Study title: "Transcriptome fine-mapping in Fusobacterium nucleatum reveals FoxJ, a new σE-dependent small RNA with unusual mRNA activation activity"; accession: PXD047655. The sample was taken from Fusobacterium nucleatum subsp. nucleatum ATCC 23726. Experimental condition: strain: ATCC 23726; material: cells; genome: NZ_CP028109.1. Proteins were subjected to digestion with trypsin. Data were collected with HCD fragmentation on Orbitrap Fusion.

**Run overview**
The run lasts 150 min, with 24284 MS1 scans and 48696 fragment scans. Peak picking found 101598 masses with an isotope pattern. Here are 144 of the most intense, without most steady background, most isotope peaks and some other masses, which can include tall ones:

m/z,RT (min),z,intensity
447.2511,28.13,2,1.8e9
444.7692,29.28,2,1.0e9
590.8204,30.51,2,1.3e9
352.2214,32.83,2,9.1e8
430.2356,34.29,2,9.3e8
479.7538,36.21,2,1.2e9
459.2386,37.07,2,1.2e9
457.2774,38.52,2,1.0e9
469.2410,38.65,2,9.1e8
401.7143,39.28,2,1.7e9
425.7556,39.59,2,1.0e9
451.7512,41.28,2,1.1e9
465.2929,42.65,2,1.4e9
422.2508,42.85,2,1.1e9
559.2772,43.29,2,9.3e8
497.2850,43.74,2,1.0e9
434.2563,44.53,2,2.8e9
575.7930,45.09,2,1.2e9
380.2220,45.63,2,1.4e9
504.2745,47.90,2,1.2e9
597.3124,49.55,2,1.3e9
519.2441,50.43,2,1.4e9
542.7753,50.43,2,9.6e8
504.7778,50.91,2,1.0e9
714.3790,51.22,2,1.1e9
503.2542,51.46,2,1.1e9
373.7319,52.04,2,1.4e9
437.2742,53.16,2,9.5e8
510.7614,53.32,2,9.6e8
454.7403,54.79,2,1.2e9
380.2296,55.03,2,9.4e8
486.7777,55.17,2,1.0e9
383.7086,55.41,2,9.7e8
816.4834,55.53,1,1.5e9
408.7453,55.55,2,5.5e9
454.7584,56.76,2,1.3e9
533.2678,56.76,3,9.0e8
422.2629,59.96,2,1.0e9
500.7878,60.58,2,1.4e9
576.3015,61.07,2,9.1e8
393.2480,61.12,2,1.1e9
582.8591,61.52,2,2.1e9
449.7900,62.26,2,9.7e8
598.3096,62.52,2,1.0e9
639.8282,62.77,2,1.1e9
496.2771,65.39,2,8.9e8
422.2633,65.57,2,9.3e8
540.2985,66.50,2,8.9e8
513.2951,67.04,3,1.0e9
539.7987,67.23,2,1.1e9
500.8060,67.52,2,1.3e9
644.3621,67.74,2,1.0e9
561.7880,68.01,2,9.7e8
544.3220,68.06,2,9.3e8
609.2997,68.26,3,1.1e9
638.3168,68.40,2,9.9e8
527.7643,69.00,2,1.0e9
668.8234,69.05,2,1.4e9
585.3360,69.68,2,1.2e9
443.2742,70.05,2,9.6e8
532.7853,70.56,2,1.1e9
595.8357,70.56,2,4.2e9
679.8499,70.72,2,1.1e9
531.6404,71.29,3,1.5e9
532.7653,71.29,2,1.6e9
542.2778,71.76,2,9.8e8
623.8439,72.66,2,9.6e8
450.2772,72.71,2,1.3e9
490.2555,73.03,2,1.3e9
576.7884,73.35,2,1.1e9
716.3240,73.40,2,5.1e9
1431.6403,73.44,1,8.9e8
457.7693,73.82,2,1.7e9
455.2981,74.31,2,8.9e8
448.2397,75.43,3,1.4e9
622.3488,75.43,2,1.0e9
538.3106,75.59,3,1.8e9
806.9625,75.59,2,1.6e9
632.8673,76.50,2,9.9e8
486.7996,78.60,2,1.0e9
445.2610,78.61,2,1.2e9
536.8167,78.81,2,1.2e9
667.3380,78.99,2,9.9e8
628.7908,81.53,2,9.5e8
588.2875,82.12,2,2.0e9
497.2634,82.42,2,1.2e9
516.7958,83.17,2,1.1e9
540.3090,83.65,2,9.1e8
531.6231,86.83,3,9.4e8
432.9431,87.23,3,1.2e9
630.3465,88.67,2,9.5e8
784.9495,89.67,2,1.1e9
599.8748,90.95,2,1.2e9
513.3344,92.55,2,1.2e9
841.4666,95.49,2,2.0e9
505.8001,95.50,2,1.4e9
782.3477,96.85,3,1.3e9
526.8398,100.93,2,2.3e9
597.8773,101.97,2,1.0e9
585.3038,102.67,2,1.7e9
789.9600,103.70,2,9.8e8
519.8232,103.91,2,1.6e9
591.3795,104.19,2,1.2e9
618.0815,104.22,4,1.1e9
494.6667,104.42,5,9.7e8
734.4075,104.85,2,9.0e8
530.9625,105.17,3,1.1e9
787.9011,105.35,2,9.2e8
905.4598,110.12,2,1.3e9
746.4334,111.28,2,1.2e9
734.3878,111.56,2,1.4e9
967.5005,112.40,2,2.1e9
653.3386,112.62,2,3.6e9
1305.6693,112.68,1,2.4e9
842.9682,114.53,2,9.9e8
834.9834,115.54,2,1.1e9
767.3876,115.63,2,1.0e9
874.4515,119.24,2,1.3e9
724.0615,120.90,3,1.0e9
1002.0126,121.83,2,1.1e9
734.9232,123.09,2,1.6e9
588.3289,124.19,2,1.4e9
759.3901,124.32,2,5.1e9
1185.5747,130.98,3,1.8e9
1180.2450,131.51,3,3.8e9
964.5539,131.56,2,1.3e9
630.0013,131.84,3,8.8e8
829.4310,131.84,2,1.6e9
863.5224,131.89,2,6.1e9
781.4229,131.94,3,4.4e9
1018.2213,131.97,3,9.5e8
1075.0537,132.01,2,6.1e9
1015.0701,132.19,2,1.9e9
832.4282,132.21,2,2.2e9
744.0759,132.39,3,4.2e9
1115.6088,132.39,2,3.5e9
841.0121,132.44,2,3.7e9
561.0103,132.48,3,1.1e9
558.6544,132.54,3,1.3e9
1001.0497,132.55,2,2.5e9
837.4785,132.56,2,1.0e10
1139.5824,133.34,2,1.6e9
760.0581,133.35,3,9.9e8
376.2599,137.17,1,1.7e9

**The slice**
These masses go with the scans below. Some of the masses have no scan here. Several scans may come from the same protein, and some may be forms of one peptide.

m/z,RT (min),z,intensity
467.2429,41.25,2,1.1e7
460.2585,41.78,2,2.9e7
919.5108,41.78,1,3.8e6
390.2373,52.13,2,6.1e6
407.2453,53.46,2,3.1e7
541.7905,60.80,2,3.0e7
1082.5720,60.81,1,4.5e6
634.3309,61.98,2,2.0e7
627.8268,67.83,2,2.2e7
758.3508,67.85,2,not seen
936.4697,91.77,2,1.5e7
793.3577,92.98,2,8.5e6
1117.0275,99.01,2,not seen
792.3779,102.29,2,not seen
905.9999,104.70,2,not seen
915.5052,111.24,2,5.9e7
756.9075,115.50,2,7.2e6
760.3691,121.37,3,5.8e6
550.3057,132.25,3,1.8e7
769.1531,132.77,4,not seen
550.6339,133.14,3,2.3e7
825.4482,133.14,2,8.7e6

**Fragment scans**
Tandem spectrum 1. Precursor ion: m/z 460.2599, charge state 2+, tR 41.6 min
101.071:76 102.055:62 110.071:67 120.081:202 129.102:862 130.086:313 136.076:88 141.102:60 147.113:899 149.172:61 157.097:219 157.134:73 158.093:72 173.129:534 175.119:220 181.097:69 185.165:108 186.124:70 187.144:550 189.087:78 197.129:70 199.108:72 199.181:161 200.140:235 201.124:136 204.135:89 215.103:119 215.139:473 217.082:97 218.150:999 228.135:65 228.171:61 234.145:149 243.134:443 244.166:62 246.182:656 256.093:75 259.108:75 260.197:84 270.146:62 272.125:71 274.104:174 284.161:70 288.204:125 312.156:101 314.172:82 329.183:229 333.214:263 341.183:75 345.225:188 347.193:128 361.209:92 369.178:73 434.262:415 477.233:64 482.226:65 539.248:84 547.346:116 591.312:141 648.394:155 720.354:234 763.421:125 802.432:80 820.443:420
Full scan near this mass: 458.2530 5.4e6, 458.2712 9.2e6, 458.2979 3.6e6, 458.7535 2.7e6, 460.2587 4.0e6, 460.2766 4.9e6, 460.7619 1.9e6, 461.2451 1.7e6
Leading candidate: VGDTITSVK [very high, 99%]
Source protein: Elongation factor 4 (lepA, Q8RFD1)
Fragment assignments:
129.102: a2+
130.086: y1-NH3+
147.113: y1+
157.097: b2+
228.171: y2-H2O+
246.182: y2+
256.093: int. GDT-H2O
272.125: b3+
274.104: int. GDT
333.214: y3+
434.262: y4+
547.346: y5+
648.394: y6+
763.421: y7+
802.432: y8-H2O+
820.443: y8+

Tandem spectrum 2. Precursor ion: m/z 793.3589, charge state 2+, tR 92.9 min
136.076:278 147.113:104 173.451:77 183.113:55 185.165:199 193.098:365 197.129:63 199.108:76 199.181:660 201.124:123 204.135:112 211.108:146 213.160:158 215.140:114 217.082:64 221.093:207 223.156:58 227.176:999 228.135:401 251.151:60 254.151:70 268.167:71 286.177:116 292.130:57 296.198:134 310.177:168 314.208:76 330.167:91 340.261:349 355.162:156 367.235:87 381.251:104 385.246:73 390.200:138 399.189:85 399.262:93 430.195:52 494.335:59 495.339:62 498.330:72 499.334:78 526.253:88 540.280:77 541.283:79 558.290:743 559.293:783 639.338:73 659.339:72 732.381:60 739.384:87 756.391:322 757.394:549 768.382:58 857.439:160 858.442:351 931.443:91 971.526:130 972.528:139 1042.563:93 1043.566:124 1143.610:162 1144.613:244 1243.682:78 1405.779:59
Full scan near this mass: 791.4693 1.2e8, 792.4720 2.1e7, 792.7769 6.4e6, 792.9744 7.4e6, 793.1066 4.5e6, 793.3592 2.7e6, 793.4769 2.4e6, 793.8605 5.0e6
Leading candidate: GYASFEYELSEYK [high, 90%]
Source protein: Elongation factor 4 (lepA, Q8RFD1)
Fragment assignments:
136.076: immonium Y
147.113: y1+
193.098: a2+
221.093: b2+
292.130: b3+
310.177: y2+
526.253: y4+
639.338: y5+
768.382: y6+
931.443: y7+

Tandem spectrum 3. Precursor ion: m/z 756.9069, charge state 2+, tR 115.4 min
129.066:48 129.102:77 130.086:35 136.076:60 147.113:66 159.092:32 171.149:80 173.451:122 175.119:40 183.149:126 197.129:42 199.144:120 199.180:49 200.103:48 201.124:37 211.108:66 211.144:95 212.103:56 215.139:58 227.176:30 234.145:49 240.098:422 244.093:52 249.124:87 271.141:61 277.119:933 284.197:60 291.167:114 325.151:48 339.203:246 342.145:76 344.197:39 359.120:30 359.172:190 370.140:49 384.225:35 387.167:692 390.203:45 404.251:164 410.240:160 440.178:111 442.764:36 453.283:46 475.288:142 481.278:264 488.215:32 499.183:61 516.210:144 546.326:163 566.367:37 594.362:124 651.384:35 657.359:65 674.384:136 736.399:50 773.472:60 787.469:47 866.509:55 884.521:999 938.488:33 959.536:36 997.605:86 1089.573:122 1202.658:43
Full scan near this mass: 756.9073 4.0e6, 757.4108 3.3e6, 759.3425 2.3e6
Leading candidate: (pyro)-QQFEIPIQAALGSK [very high, 99%]
Source protein: Elongation factor 4 (lepA, Q8RFD1)
Fragment assignments:
129.102: y1-H2O+
130.086: y1-NH3+
147.113: y1+
183.149: int. IP-CO
200.103: int. QA
211.144: int. IP
212.103: a2+
234.145: y2+
240.098: b2+
249.124: int. FE-CO
271.141: int. QAA
277.119: int. FE
291.167: y3+
339.203: int. PIQ
359.172: a3+
370.140: b3-NH3+
384.225: int. IQAA
387.167: b3+
390.203: int. FEI
404.251: y4+
410.240: int. PIQA
442.764: y9++
475.288: y5+
481.278: int. PIQAA
488.215: a4+
499.183: b4-NH3+
516.210: b4+
546.326: y6+
594.362: int. PIQAAL
657.359: y7-NH3+
674.384: y7+
787.469: y8+
866.509: y9-H2O+
884.521: y9+
997.605: y10+

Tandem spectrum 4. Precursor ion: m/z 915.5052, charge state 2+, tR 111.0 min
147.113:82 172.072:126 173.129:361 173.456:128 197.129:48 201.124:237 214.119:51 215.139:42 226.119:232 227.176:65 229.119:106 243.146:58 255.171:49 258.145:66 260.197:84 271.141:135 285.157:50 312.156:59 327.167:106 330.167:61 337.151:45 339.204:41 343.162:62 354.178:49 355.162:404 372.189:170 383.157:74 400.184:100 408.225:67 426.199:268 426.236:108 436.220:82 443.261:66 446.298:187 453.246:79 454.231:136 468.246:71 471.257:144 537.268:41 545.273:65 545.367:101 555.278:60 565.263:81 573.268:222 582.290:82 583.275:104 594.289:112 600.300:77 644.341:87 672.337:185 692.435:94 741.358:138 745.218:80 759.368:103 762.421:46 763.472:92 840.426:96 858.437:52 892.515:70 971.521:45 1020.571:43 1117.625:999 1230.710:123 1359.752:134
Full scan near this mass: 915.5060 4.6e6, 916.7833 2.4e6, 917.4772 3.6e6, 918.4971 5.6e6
Leading candidate: SIGNVEIPQEAFVSVLK [very high, 99%]
Source protein: Elongation factor 4 (lepA, Q8RFD1)
Fragment assignments:
147.113: y1+
172.072: int. GN
173.129: a2+
201.124: b2+
214.119: int. NV
226.119: int. PQ
229.119: int. VE
258.145: b3+
260.197: y2+
271.141: int. GNV
285.157: int. IGN
339.204: int. IPQ
343.162: int. NVE
354.178: b4-H2O+
355.162: b4-NH3+
372.189: b4+
400.184: int. GNVE
426.199: int. PQEA
443.261: a5+
446.298: y4+
453.246: b5-H2O+
454.231: b5-NH3+
468.246: int. EIPQ
471.257: b5+
545.367: y5+
573.268: int. PQEAF
582.290: b6-H2O+
583.275: b6-NH3+
600.300: b6+
672.337: int. PQEAFV
692.435: y6+
763.472: y7+
892.515: y8+
1020.571: y9+
1117.625: y10+
1230.710: y11+
1359.752: y12+

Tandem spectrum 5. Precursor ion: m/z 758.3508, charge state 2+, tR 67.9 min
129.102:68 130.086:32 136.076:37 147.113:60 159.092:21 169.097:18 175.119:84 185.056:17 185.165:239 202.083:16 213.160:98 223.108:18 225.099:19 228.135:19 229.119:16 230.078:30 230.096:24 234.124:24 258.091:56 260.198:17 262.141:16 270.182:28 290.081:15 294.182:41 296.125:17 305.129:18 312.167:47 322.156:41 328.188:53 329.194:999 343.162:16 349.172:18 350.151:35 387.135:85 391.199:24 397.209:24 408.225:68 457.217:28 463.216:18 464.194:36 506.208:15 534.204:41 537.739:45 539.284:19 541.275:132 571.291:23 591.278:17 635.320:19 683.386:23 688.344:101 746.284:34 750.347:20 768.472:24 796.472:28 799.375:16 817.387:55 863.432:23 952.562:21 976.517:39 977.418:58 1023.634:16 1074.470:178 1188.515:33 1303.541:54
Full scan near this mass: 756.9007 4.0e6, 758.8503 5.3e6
Leading candidate: VIDNPC(cam)EFPDPGR [very high, 99%]
Source protein: Elongation factor 4 (lepA, Q8RFD1)
Fragment assignments:
175.119: y1+
185.165: a2+
202.083: int. DN-CO
213.160: b2+
229.119: int. ID
230.078: int. DN
230.096: int. PC(cam)-CO
258.091: int. PC(cam)
290.081: int. C(cam)E
312.167: y3-NH3+
328.188: b3+
329.194: y3+
343.162: int. IDN
387.135: int. PC(cam)E
534.204: int. PC(cam)EF
537.739: y9++
539.284: b5+
541.275: y5+
688.344: y6+
746.284: int. PC(cam)EFPD
799.375: y7-H2O+
817.387: y7+
977.418: y8+
1074.470: y9+
1188.515: y10+
1303.541: y11+

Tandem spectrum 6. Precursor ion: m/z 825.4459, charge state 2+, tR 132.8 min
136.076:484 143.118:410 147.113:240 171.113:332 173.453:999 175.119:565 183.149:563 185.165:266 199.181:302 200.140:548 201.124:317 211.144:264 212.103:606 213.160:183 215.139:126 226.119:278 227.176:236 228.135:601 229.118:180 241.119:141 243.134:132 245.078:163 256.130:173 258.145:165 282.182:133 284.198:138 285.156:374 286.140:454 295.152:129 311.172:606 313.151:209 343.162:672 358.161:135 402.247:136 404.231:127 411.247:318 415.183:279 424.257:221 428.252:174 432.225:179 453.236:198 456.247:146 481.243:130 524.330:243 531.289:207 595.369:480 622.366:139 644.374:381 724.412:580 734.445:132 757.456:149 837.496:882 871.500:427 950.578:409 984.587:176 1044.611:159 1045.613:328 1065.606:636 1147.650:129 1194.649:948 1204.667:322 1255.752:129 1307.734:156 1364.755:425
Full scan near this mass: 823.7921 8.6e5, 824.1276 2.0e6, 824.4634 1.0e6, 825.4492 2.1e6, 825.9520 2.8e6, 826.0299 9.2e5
Leading candidate: N(deam)GIGIEDILEAIVHR [high, 95%]
Source protein: Elongation factor 4 (lepA, Q8RFD1)
Fragment assignments:
175.119: y1+
228.135: int. GIG
258.145: a3+
284.198: int. IGI
286.140: b3+
295.152: y2-NH3+
343.162: b4+
358.161: int. IED
411.247: y3+
415.183: int. GIED
428.252: a5+
456.247: b5+
524.330: y4+
595.369: y5+
724.412: y6+
837.496: y7+
950.578: y8+
1065.606: y9+
1194.649: y10+
1307.734: y11+
1364.755: y12+

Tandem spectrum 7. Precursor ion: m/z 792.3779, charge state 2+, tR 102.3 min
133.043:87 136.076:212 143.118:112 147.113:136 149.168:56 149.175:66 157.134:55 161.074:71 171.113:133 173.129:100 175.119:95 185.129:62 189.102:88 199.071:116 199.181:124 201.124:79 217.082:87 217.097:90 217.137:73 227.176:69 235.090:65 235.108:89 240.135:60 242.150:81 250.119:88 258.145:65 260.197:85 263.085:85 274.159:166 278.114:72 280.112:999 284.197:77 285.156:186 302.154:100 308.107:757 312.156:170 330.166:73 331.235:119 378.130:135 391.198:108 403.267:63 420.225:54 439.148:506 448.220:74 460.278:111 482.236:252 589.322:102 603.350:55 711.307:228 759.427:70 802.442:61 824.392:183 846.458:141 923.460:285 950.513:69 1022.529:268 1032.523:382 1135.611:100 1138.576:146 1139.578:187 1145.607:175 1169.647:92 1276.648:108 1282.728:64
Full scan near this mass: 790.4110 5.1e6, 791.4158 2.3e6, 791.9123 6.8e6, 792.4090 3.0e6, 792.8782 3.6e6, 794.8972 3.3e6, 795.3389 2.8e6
Leading candidate: C(cam)FMLGESGLEEALK [moderate, 70%]; else C(cam)FMIGESGLEEALK [very low, 30%]
Leucine and isoleucine cannot be told apart here.
Source protein: Putative HAD hydrolase, TIGR01457 family (HMPREF0397_1464, D5RE29)
Fragment assignments (best match):
133.043: a1+
143.118: int. LG-CO
147.113: y1+
157.134: int. AL-CO
171.113: int. LG
185.129: int. AL
199.071: int. ES-H2O
217.082: int. ES
240.135: int. SGL-H2O
258.145: int. SGL
260.197: y2+
280.112: a2+
302.154: int. MLG
308.107: b2+
331.235: y3+
439.148: b3+
460.278: y4+
589.322: y5+
759.427: y7+
846.458: y8+
1032.523: y10+
1145.607: y11+
1276.648: y12+

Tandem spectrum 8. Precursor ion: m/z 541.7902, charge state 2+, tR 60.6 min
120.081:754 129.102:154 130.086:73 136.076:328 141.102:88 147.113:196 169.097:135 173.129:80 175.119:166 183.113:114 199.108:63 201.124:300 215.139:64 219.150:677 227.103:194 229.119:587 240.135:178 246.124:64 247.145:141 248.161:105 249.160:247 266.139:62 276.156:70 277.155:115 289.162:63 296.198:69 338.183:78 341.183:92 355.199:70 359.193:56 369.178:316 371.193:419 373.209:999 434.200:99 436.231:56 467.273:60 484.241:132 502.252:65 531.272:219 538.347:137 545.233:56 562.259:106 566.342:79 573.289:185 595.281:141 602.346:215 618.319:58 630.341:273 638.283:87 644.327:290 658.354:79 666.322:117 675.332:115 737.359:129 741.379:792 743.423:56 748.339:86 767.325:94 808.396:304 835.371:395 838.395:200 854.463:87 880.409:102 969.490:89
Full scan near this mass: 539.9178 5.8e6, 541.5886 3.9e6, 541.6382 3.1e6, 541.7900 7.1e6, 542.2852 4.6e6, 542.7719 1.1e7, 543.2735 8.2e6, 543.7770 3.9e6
Leading candidate: IDLPAAEPEK [very high, 99%]
Source protein: Elongation factor 4 (lepA, Q8RFD1)
Fragment assignments:
129.102: y1-H2O+
130.086: y1-NH3+
147.113: y1+
201.124: a2+
229.119: b2+
240.135: int. PAA
276.156: y2+
355.199: y3-H2O+
369.178: int. PAAE
371.193: y7++
373.209: y3+
484.241: y4-H2O+
502.252: y4+
573.289: y5+
644.327: y6+
741.379: y7+
854.463: y8+
969.490: y9+
Probable second peptide in the scan: LYAAAGAEYR, charge 2, m/z 542.77; its peaks: y1+ 175.119, b2+ 277.155, y2+ 338.183, y5+ 595.281, y6+ 666.322, y7+ 737.359, y8+ 808.396

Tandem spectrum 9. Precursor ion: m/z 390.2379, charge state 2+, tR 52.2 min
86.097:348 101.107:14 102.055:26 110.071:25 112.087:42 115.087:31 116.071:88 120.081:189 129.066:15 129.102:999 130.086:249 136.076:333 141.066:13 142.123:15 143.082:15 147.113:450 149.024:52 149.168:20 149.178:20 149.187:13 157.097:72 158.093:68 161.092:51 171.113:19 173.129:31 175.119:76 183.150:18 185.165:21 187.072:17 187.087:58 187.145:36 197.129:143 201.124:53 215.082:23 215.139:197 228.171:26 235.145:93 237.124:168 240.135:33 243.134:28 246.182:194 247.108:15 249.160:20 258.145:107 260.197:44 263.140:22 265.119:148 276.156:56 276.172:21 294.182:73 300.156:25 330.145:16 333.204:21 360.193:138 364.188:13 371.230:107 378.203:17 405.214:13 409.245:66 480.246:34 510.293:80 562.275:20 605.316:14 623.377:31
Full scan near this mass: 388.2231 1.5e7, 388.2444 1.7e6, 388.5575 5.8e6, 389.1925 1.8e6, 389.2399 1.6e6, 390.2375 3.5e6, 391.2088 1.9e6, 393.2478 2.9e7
Leading candidate: GVITYVK [very high, 99%]
Source protein: Elongation factor 4 (lepA, Q8RFD1)
Fragment assignments:
86.097: immonium L/I
101.107: immonium K
129.102: a2+
130.086: y1-NH3+
136.076: immonium Y
147.113: y1+
157.097: b2+
187.145: int. IT-CO
197.129: int. IT-H2O
215.139: int. IT
228.171: y2-H2O+
235.145: int. YV-CO
237.124: int. TY-CO
246.182: y2+
247.108: int. TY-H2O
263.140: int. YV
265.119: int. TY
360.193: int. ITY-H2O
364.188: int. TYV
371.230: b4+
378.203: int. ITY
409.245: y3+
510.293: y4+
623.377: y5+

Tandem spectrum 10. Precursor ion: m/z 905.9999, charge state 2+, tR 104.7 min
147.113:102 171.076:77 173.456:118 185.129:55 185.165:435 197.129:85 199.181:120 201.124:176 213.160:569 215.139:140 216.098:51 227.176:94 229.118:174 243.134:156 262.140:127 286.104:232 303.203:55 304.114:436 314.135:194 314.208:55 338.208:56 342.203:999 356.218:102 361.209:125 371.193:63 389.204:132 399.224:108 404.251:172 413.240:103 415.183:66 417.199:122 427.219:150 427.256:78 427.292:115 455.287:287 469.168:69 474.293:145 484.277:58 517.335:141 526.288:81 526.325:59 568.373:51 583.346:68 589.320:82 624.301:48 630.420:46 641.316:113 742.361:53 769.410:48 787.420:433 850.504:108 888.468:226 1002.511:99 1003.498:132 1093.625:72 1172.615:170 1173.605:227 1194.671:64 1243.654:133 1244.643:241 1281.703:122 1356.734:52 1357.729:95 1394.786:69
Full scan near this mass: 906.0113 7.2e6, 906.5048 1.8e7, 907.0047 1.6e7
Leading candidate: STDILSTGSVGYIITGVK [high, 85%]
Source protein: Elongation factor 4 (lepA, Q8RFD1)
Fragment assignments:
147.113: y1+
171.076: b2-H2O+
286.104: b3-H2O+
303.203: y3+
304.114: b3+
314.208: int. ILS
342.203: int. DIL
389.204: a4+
404.251: y4+
417.199: b4+
517.335: y5+
630.420: y6+
850.504: y8+
1093.625: y11+
1194.671: y12+
1281.703: y13+
1394.786: y14+

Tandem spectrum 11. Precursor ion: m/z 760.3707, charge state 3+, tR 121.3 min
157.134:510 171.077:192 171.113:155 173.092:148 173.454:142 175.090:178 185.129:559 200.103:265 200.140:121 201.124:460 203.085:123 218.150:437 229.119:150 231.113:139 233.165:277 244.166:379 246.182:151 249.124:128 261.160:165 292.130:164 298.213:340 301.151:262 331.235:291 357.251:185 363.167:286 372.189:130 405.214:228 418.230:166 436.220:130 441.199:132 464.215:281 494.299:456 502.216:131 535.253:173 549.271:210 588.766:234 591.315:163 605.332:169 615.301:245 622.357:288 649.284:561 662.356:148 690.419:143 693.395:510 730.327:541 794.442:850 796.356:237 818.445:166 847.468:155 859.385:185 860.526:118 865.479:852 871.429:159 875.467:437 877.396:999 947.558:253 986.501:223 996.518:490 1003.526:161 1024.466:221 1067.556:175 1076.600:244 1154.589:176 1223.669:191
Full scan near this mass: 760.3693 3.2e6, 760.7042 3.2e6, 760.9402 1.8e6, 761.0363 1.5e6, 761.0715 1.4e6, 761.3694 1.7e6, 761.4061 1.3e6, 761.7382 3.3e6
Leading candidate: DIKEEDFFTSAMATAQYIAK [very high, 99%]
Source protein: Putative HAD hydrolase, TIGR01457 family (HMPREF0397_1464, D5RE29)
Fragment assignments:
157.134: int. IA-CO
173.092: int. AT
175.090: int. AM-CO
185.129: int. IA
200.103: int. AQ
200.140: y2-H2O+
201.124: a2+
203.085: int. AM
218.150: y2+
229.119: b2+
231.113: int. FT-H2O
249.124: int. FT
292.130: int. QY
301.151: int. TAQ
331.235: y3+
363.167: int. AQY
372.189: int. ATAQ
405.214: int. QYI
464.215: int. TAQY
494.299: y4+
502.216: int. KEED
605.332: y5-NH3+
615.301: b5+
622.357: y5+
693.395: y6+
730.327: b6+
794.442: y7+
847.468: y8-H2O+
859.385: b7-H2O+
865.479: y8+
877.396: b7+
996.518: y9+
1024.466: b8+
1067.556: y10+
1154.589: y11+

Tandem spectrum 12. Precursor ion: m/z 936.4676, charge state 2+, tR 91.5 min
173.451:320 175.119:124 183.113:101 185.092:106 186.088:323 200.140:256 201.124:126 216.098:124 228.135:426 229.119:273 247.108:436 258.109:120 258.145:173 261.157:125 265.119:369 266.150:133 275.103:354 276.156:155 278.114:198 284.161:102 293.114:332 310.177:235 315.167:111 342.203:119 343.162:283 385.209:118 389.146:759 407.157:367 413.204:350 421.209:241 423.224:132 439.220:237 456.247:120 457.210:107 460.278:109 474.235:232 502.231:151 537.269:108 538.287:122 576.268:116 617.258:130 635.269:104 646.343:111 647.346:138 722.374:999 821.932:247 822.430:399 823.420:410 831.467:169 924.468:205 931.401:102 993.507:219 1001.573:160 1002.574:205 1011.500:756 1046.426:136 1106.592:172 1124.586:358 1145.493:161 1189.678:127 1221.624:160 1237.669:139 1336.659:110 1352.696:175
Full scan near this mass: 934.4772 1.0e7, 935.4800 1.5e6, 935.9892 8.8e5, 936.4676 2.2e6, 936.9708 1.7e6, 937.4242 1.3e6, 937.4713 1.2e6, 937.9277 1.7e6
Leading candidate: EYNIDLISTTPSVEYK [very high, 99%]
Source protein: Elongation factor 4 (lepA, Q8RFD1)
Fragment assignments:
183.113: int. IS-H2O
185.092: int. PS
200.140: int. NI-CO
201.124: int. IS
228.135: int. NI
229.119: int. ID
265.119: a2+
266.150: int. PSV-H2O
275.103: b2-H2O+
278.114: int. YN
284.161: int. PSV
293.114: b2+
310.177: y2+
342.203: int. IDL
343.162: int. NID
385.209: int. TPSV
389.146: b3-H2O+
407.157: b3+
413.204: int. PSVE
421.209: y3-H2O+
439.220: y3+
456.247: int. NIDL
502.231: b4-H2O+
538.287: y4+
576.268: int. PSVEY
617.258: b5-H2O+
635.269: b5+
722.374: y6+
823.420: y7+
924.468: y8+
1011.500: y9+
1124.586: y10+
1237.669: y11+
1352.696: y12+

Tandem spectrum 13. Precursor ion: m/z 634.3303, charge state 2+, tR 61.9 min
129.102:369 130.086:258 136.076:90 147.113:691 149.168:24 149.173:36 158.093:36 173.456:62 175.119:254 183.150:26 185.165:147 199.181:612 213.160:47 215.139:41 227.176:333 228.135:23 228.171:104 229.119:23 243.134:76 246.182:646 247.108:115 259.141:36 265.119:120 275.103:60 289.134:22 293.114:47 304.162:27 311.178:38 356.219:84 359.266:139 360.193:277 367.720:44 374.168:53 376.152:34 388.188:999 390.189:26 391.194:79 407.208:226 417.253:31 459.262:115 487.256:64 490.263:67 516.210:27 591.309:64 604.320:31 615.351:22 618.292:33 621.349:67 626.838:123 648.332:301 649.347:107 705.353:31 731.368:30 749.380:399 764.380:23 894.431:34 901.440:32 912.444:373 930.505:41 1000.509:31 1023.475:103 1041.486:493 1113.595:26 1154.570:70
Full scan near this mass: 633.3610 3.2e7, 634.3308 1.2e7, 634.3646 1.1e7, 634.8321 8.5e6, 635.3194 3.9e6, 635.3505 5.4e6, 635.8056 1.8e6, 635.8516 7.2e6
Leading candidate: LLEYTGTVSER [very high, 99%]
Source protein: Elongation factor 4 (lepA, Q8RFD1)
Fragment assignments:
136.076: immonium Y
158.093: y1-NH3+
175.119: y1+
199.181: a2+
227.176: b2+
304.162: y2+
356.219: b3+
374.168: y3-NH3+
391.194: y3+
490.263: y4+
591.309: y5+
648.332: y6+
731.368: y7-H2O+
749.380: y7+
894.431: y8-H2O+
912.444: y8+
1023.475: y9-H2O+
1041.486: y9+
1154.570: y10+

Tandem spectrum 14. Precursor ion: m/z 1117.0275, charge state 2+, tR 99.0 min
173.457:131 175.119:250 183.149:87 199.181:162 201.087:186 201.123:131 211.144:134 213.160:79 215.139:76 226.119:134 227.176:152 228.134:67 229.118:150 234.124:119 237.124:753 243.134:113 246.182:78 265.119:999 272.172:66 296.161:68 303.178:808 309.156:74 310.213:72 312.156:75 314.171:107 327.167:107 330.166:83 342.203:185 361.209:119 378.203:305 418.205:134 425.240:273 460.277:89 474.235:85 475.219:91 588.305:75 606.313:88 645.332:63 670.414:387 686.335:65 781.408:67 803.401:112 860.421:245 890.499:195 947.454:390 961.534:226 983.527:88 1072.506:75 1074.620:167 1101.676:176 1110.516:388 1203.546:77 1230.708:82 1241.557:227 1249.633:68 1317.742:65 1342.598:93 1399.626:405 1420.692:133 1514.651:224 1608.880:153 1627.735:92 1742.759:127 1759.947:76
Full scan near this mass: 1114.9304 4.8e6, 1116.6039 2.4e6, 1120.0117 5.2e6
Leading candidate: TYIIDLDGTMYSGGTNIDGAR [very high, 99%]
Source protein: Putative HAD hydrolase, TIGR01457 family (HMPREF0397_1464, D5RE29)
Fragment assignments:
175.119: y1+
199.181: int. II-CO
201.123: int. ID-CO
227.176: int. II
228.134: int. NI
229.118: int. ID
237.124: a2+
265.119: b2+
303.178: y3+
342.203: int. IID
378.203: b3+
418.205: y4+
474.235: y10++
588.305: b5-H2O+
606.313: b5+
645.332: y6+
803.401: y8+
860.421: y9+
947.454: y10+
1110.516: y11+
1241.557: y12+
1342.598: y13+
1399.626: y14+
1514.651: y15+
1627.735: y16+
1742.759: y17+

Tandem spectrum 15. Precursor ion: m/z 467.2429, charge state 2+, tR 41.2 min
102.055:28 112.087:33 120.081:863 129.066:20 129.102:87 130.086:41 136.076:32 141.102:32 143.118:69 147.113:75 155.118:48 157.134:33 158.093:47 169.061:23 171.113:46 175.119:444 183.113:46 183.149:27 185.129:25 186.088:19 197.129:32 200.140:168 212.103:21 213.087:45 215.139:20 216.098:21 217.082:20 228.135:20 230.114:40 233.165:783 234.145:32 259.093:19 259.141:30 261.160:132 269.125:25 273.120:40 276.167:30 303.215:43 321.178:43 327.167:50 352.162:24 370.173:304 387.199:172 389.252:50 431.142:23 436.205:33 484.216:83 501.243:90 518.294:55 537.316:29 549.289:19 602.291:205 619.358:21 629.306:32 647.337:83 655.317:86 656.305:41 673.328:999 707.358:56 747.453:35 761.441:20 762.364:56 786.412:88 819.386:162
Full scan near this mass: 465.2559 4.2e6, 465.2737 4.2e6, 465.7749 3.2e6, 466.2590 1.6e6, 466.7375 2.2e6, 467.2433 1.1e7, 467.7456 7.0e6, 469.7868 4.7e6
Leading candidate: FIATNPDR [very high, 99%]
Source protein: Putative HAD hydrolase, TIGR01457 family (HMPREF0397_1464, D5RE29)
Fragment assignments:
112.087: immonium R-NH3
120.081: immonium F
157.134: int. IA-CO
158.093: y1-NH3+
175.119: y1+
185.129: int. IA
212.103: int. NP
213.087: int. PD
216.098: int. TN
233.165: a2+
261.160: b2+
273.120: y2-NH3+
370.173: y3-NH3+
387.199: y3+
484.216: y4-NH3+
501.243: y4+
602.291: y5+
655.317: y6-H2O+
656.305: y6-NH3+
673.328: y6+
786.412: y7+
Probable second peptide in the scan: LGDEEITR, charge 2, m/z 466.74; its peaks: b2+ 171.113, y2+ 276.167, y3+ 389.252, y4+ 518.294, y5+ 647.337, y6+ 762.364, y7+ 819.386

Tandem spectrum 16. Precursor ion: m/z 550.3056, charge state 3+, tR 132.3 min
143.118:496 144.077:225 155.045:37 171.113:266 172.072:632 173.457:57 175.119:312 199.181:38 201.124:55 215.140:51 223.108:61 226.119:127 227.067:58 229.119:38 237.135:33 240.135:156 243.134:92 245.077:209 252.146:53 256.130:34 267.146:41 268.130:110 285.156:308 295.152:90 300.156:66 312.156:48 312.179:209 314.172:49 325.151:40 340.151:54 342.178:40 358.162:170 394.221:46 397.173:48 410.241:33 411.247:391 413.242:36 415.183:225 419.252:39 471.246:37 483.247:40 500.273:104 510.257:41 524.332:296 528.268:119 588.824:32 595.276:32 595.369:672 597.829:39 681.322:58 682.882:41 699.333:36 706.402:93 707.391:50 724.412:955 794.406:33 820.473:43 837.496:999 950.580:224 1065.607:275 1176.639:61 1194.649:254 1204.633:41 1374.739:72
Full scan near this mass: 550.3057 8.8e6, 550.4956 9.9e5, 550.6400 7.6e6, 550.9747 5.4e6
Relative to scan 6, this peptide measures about 0.98 Da lighter. Shared peaks include that scan's y3+, y4+, y5+, y6+, y7+, y8+, y9+ and y10+. Moved by the same mass: that scan's b3+ to 285.156, b4+ to 342.178.
Leading candidate: NGIGIEDILEAIVHR [very high, 99%]
Source protein: Elongation factor 4 (lepA, Q8RFD1)
Fragment assignments:
143.118: int. GI-CO
144.077: a2+
155.045: b2-NH3+
171.113: int. GI
172.072: b2+
175.119: y1+
201.124: int. DI-CO
215.140: int. IE-CO
227.067: int. ED-H2O
229.119: int. DI
237.135: int. VH
243.134: int. IE
245.077: int. ED
267.146: b3-H2O+
268.130: b3-NH3+
285.156: b3+
295.152: y2-NH3+
300.156: int. GIE
312.179: y2+
314.172: int. LEA
325.151: b4-NH3+
340.151: int. IED-H2O
342.178: b4+
358.162: int. IED
394.221: y3-NH3+
411.247: y3+
413.242: int. IGIE
415.183: int. GIED
419.252: y7++
471.246: int. IEDI
524.332: y4+
588.824: y10-H2O++
595.369: y5+
597.829: y10++
681.322: b7-H2O+
682.882: y12++
699.333: b7+
706.402: y6-H2O+
707.391: y6-NH3+
724.412: y6+
794.406: b8-H2O+
820.473: y7-NH3+
837.496: y7+
950.580: y8+
1065.607: y9+
1176.639: y10-H2O+
1194.649: y10+

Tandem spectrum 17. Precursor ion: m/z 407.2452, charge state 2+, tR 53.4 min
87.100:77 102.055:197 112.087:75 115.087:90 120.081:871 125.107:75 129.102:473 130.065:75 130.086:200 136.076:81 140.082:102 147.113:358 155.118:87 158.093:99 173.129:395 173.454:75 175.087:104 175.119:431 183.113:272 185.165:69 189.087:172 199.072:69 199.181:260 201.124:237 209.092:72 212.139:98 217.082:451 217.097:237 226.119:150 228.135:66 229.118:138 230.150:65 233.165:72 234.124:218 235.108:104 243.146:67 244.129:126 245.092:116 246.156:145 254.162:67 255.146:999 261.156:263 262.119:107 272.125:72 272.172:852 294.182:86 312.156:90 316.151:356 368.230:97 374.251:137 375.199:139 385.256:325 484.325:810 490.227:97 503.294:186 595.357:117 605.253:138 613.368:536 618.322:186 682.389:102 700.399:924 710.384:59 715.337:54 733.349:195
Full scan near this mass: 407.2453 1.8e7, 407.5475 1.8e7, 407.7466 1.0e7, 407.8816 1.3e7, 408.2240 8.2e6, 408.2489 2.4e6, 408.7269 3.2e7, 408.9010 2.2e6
Leading candidate: LSEVIPR [very high, 99%]
Source protein: Elongation factor 4 (lepA, Q8RFD1)
Fragment assignments:
102.055: immonium E
112.087: immonium R-NH3
158.093: y1-NH3+
173.129: a2+
175.119: y1+
183.113: b2-H2O+
189.087: int. SE-CO
199.072: int. SE-H2O
201.124: b2+
217.082: int. SE
229.118: int. EV
254.162: y2-H2O+
255.146: y2-NH3+
272.172: y2+
312.156: b3-H2O+
316.151: int. SEV
368.230: y3-NH3+
385.256: y3+
484.325: y4+
595.357: y5-H2O+
613.368: y5+
682.389: y6-H2O+
700.399: y6+

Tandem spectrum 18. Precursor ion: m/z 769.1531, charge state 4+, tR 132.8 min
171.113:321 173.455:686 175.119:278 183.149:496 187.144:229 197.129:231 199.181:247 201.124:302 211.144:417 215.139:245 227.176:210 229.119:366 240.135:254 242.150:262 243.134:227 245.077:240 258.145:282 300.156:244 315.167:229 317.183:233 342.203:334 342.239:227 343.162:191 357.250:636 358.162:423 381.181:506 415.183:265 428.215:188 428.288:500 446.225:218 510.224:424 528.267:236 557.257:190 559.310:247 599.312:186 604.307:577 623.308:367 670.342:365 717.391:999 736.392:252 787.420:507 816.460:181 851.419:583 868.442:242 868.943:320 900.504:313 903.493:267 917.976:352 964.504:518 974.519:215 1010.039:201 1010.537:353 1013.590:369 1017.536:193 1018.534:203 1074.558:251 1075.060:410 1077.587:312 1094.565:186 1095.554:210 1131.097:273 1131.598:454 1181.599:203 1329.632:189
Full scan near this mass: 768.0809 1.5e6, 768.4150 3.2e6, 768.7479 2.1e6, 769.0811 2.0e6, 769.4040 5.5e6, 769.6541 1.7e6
Leading candidate: N(deam)GIGIEDILEAIVHRIPAPNYDEDAPLK [moderate, 80%]
Source protein: Elongation factor 4 (lepA, Q8RFD1), if the peptide is right
Fragment assignments:
258.145: a3+
315.167: a4+
343.162: b4+
357.250: y3+
428.288: y4+
868.442: y15++
868.943: y15++ isotope
917.976: y16++
974.519: y17++
1010.039: y18++
1010.537: y18++ isotope
1074.558: y19++
1075.060: y19++ isotope
1131.097: y20++
1131.598: y20++ isotope
1329.632: y12+

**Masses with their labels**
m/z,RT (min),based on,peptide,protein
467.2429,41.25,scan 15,FIATNPDR,"Putative HAD hydrolase, TIGR01457 family (D5RE29)"
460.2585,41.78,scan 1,VGDTITSVK,lepA
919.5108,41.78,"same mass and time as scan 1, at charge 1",VGDTITSVK,lepA
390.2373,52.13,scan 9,GVITYVK,lepA
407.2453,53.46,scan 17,LSEVIPR,lepA
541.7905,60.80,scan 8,IDLPAAEPEK,lepA
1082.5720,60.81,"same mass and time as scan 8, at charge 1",IDLPAAEPEK,lepA
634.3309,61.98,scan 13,LLEYTGTVSER,lepA
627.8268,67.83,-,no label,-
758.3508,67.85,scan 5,VIDNPC(cam)EFPDPGR,lepA
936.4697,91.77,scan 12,EYNIDLISTTPSVEYK,lepA
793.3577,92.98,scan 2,GYASFEYELSEYK,lepA
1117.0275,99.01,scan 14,TYIIDLDGTMYSGGTNIDGAR,"Putative HAD hydrolase, TIGR01457 family (D5RE29)"
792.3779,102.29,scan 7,C(cam)FMLGESGLEEALK (I or L uncertain),"Putative HAD hydrolase, TIGR01457 family (D5RE29)"
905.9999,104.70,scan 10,STDILSTGSVGYIITGVK,lepA
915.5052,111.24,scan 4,SIGNVEIPQEAFVSVLK,lepA
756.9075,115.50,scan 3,(pyro)-QQFEIPIQAALGSK,lepA
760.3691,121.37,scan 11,DIKEEDFFTSAMATAQYIAK,"Putative HAD hydrolase, TIGR01457 family (D5RE29)"
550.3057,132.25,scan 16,NGIGIEDILEAIVHR,lepA
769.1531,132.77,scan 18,N(deam)GIGIEDILEAIVHRIPAPNYDEDAPLK (uncertain),"lepA, if the peptide is right"
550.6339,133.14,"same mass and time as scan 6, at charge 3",N(deam)GIGIEDILEAIVHR,lepA
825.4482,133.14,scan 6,N(deam)GIGIEDILEAIVHR,lepA

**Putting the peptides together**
- Scans 1, 2, 3, 4, 5, 6, 8, 9, 10, 12, 13, 16 and 17: 12 peptides of Elongation factor 4 (lepA, Q8RFD1). These scans cover residues 30-40, 139-148, 171-185, 211-217, 252-269, 276-284, 364-379, 389-401, 472-484, 523-543 and 585-601 of its 604 residues. Scan 18 may belong here too.
- Scans 7, 11, 14 and 15: 4 peptides of Putative HAD hydrolase, TIGR01457 family (HMPREF0397_1464, D5RE29). These scans cover residues 3-23, 61-80, 87-100 and 140-147 of its 252 residues.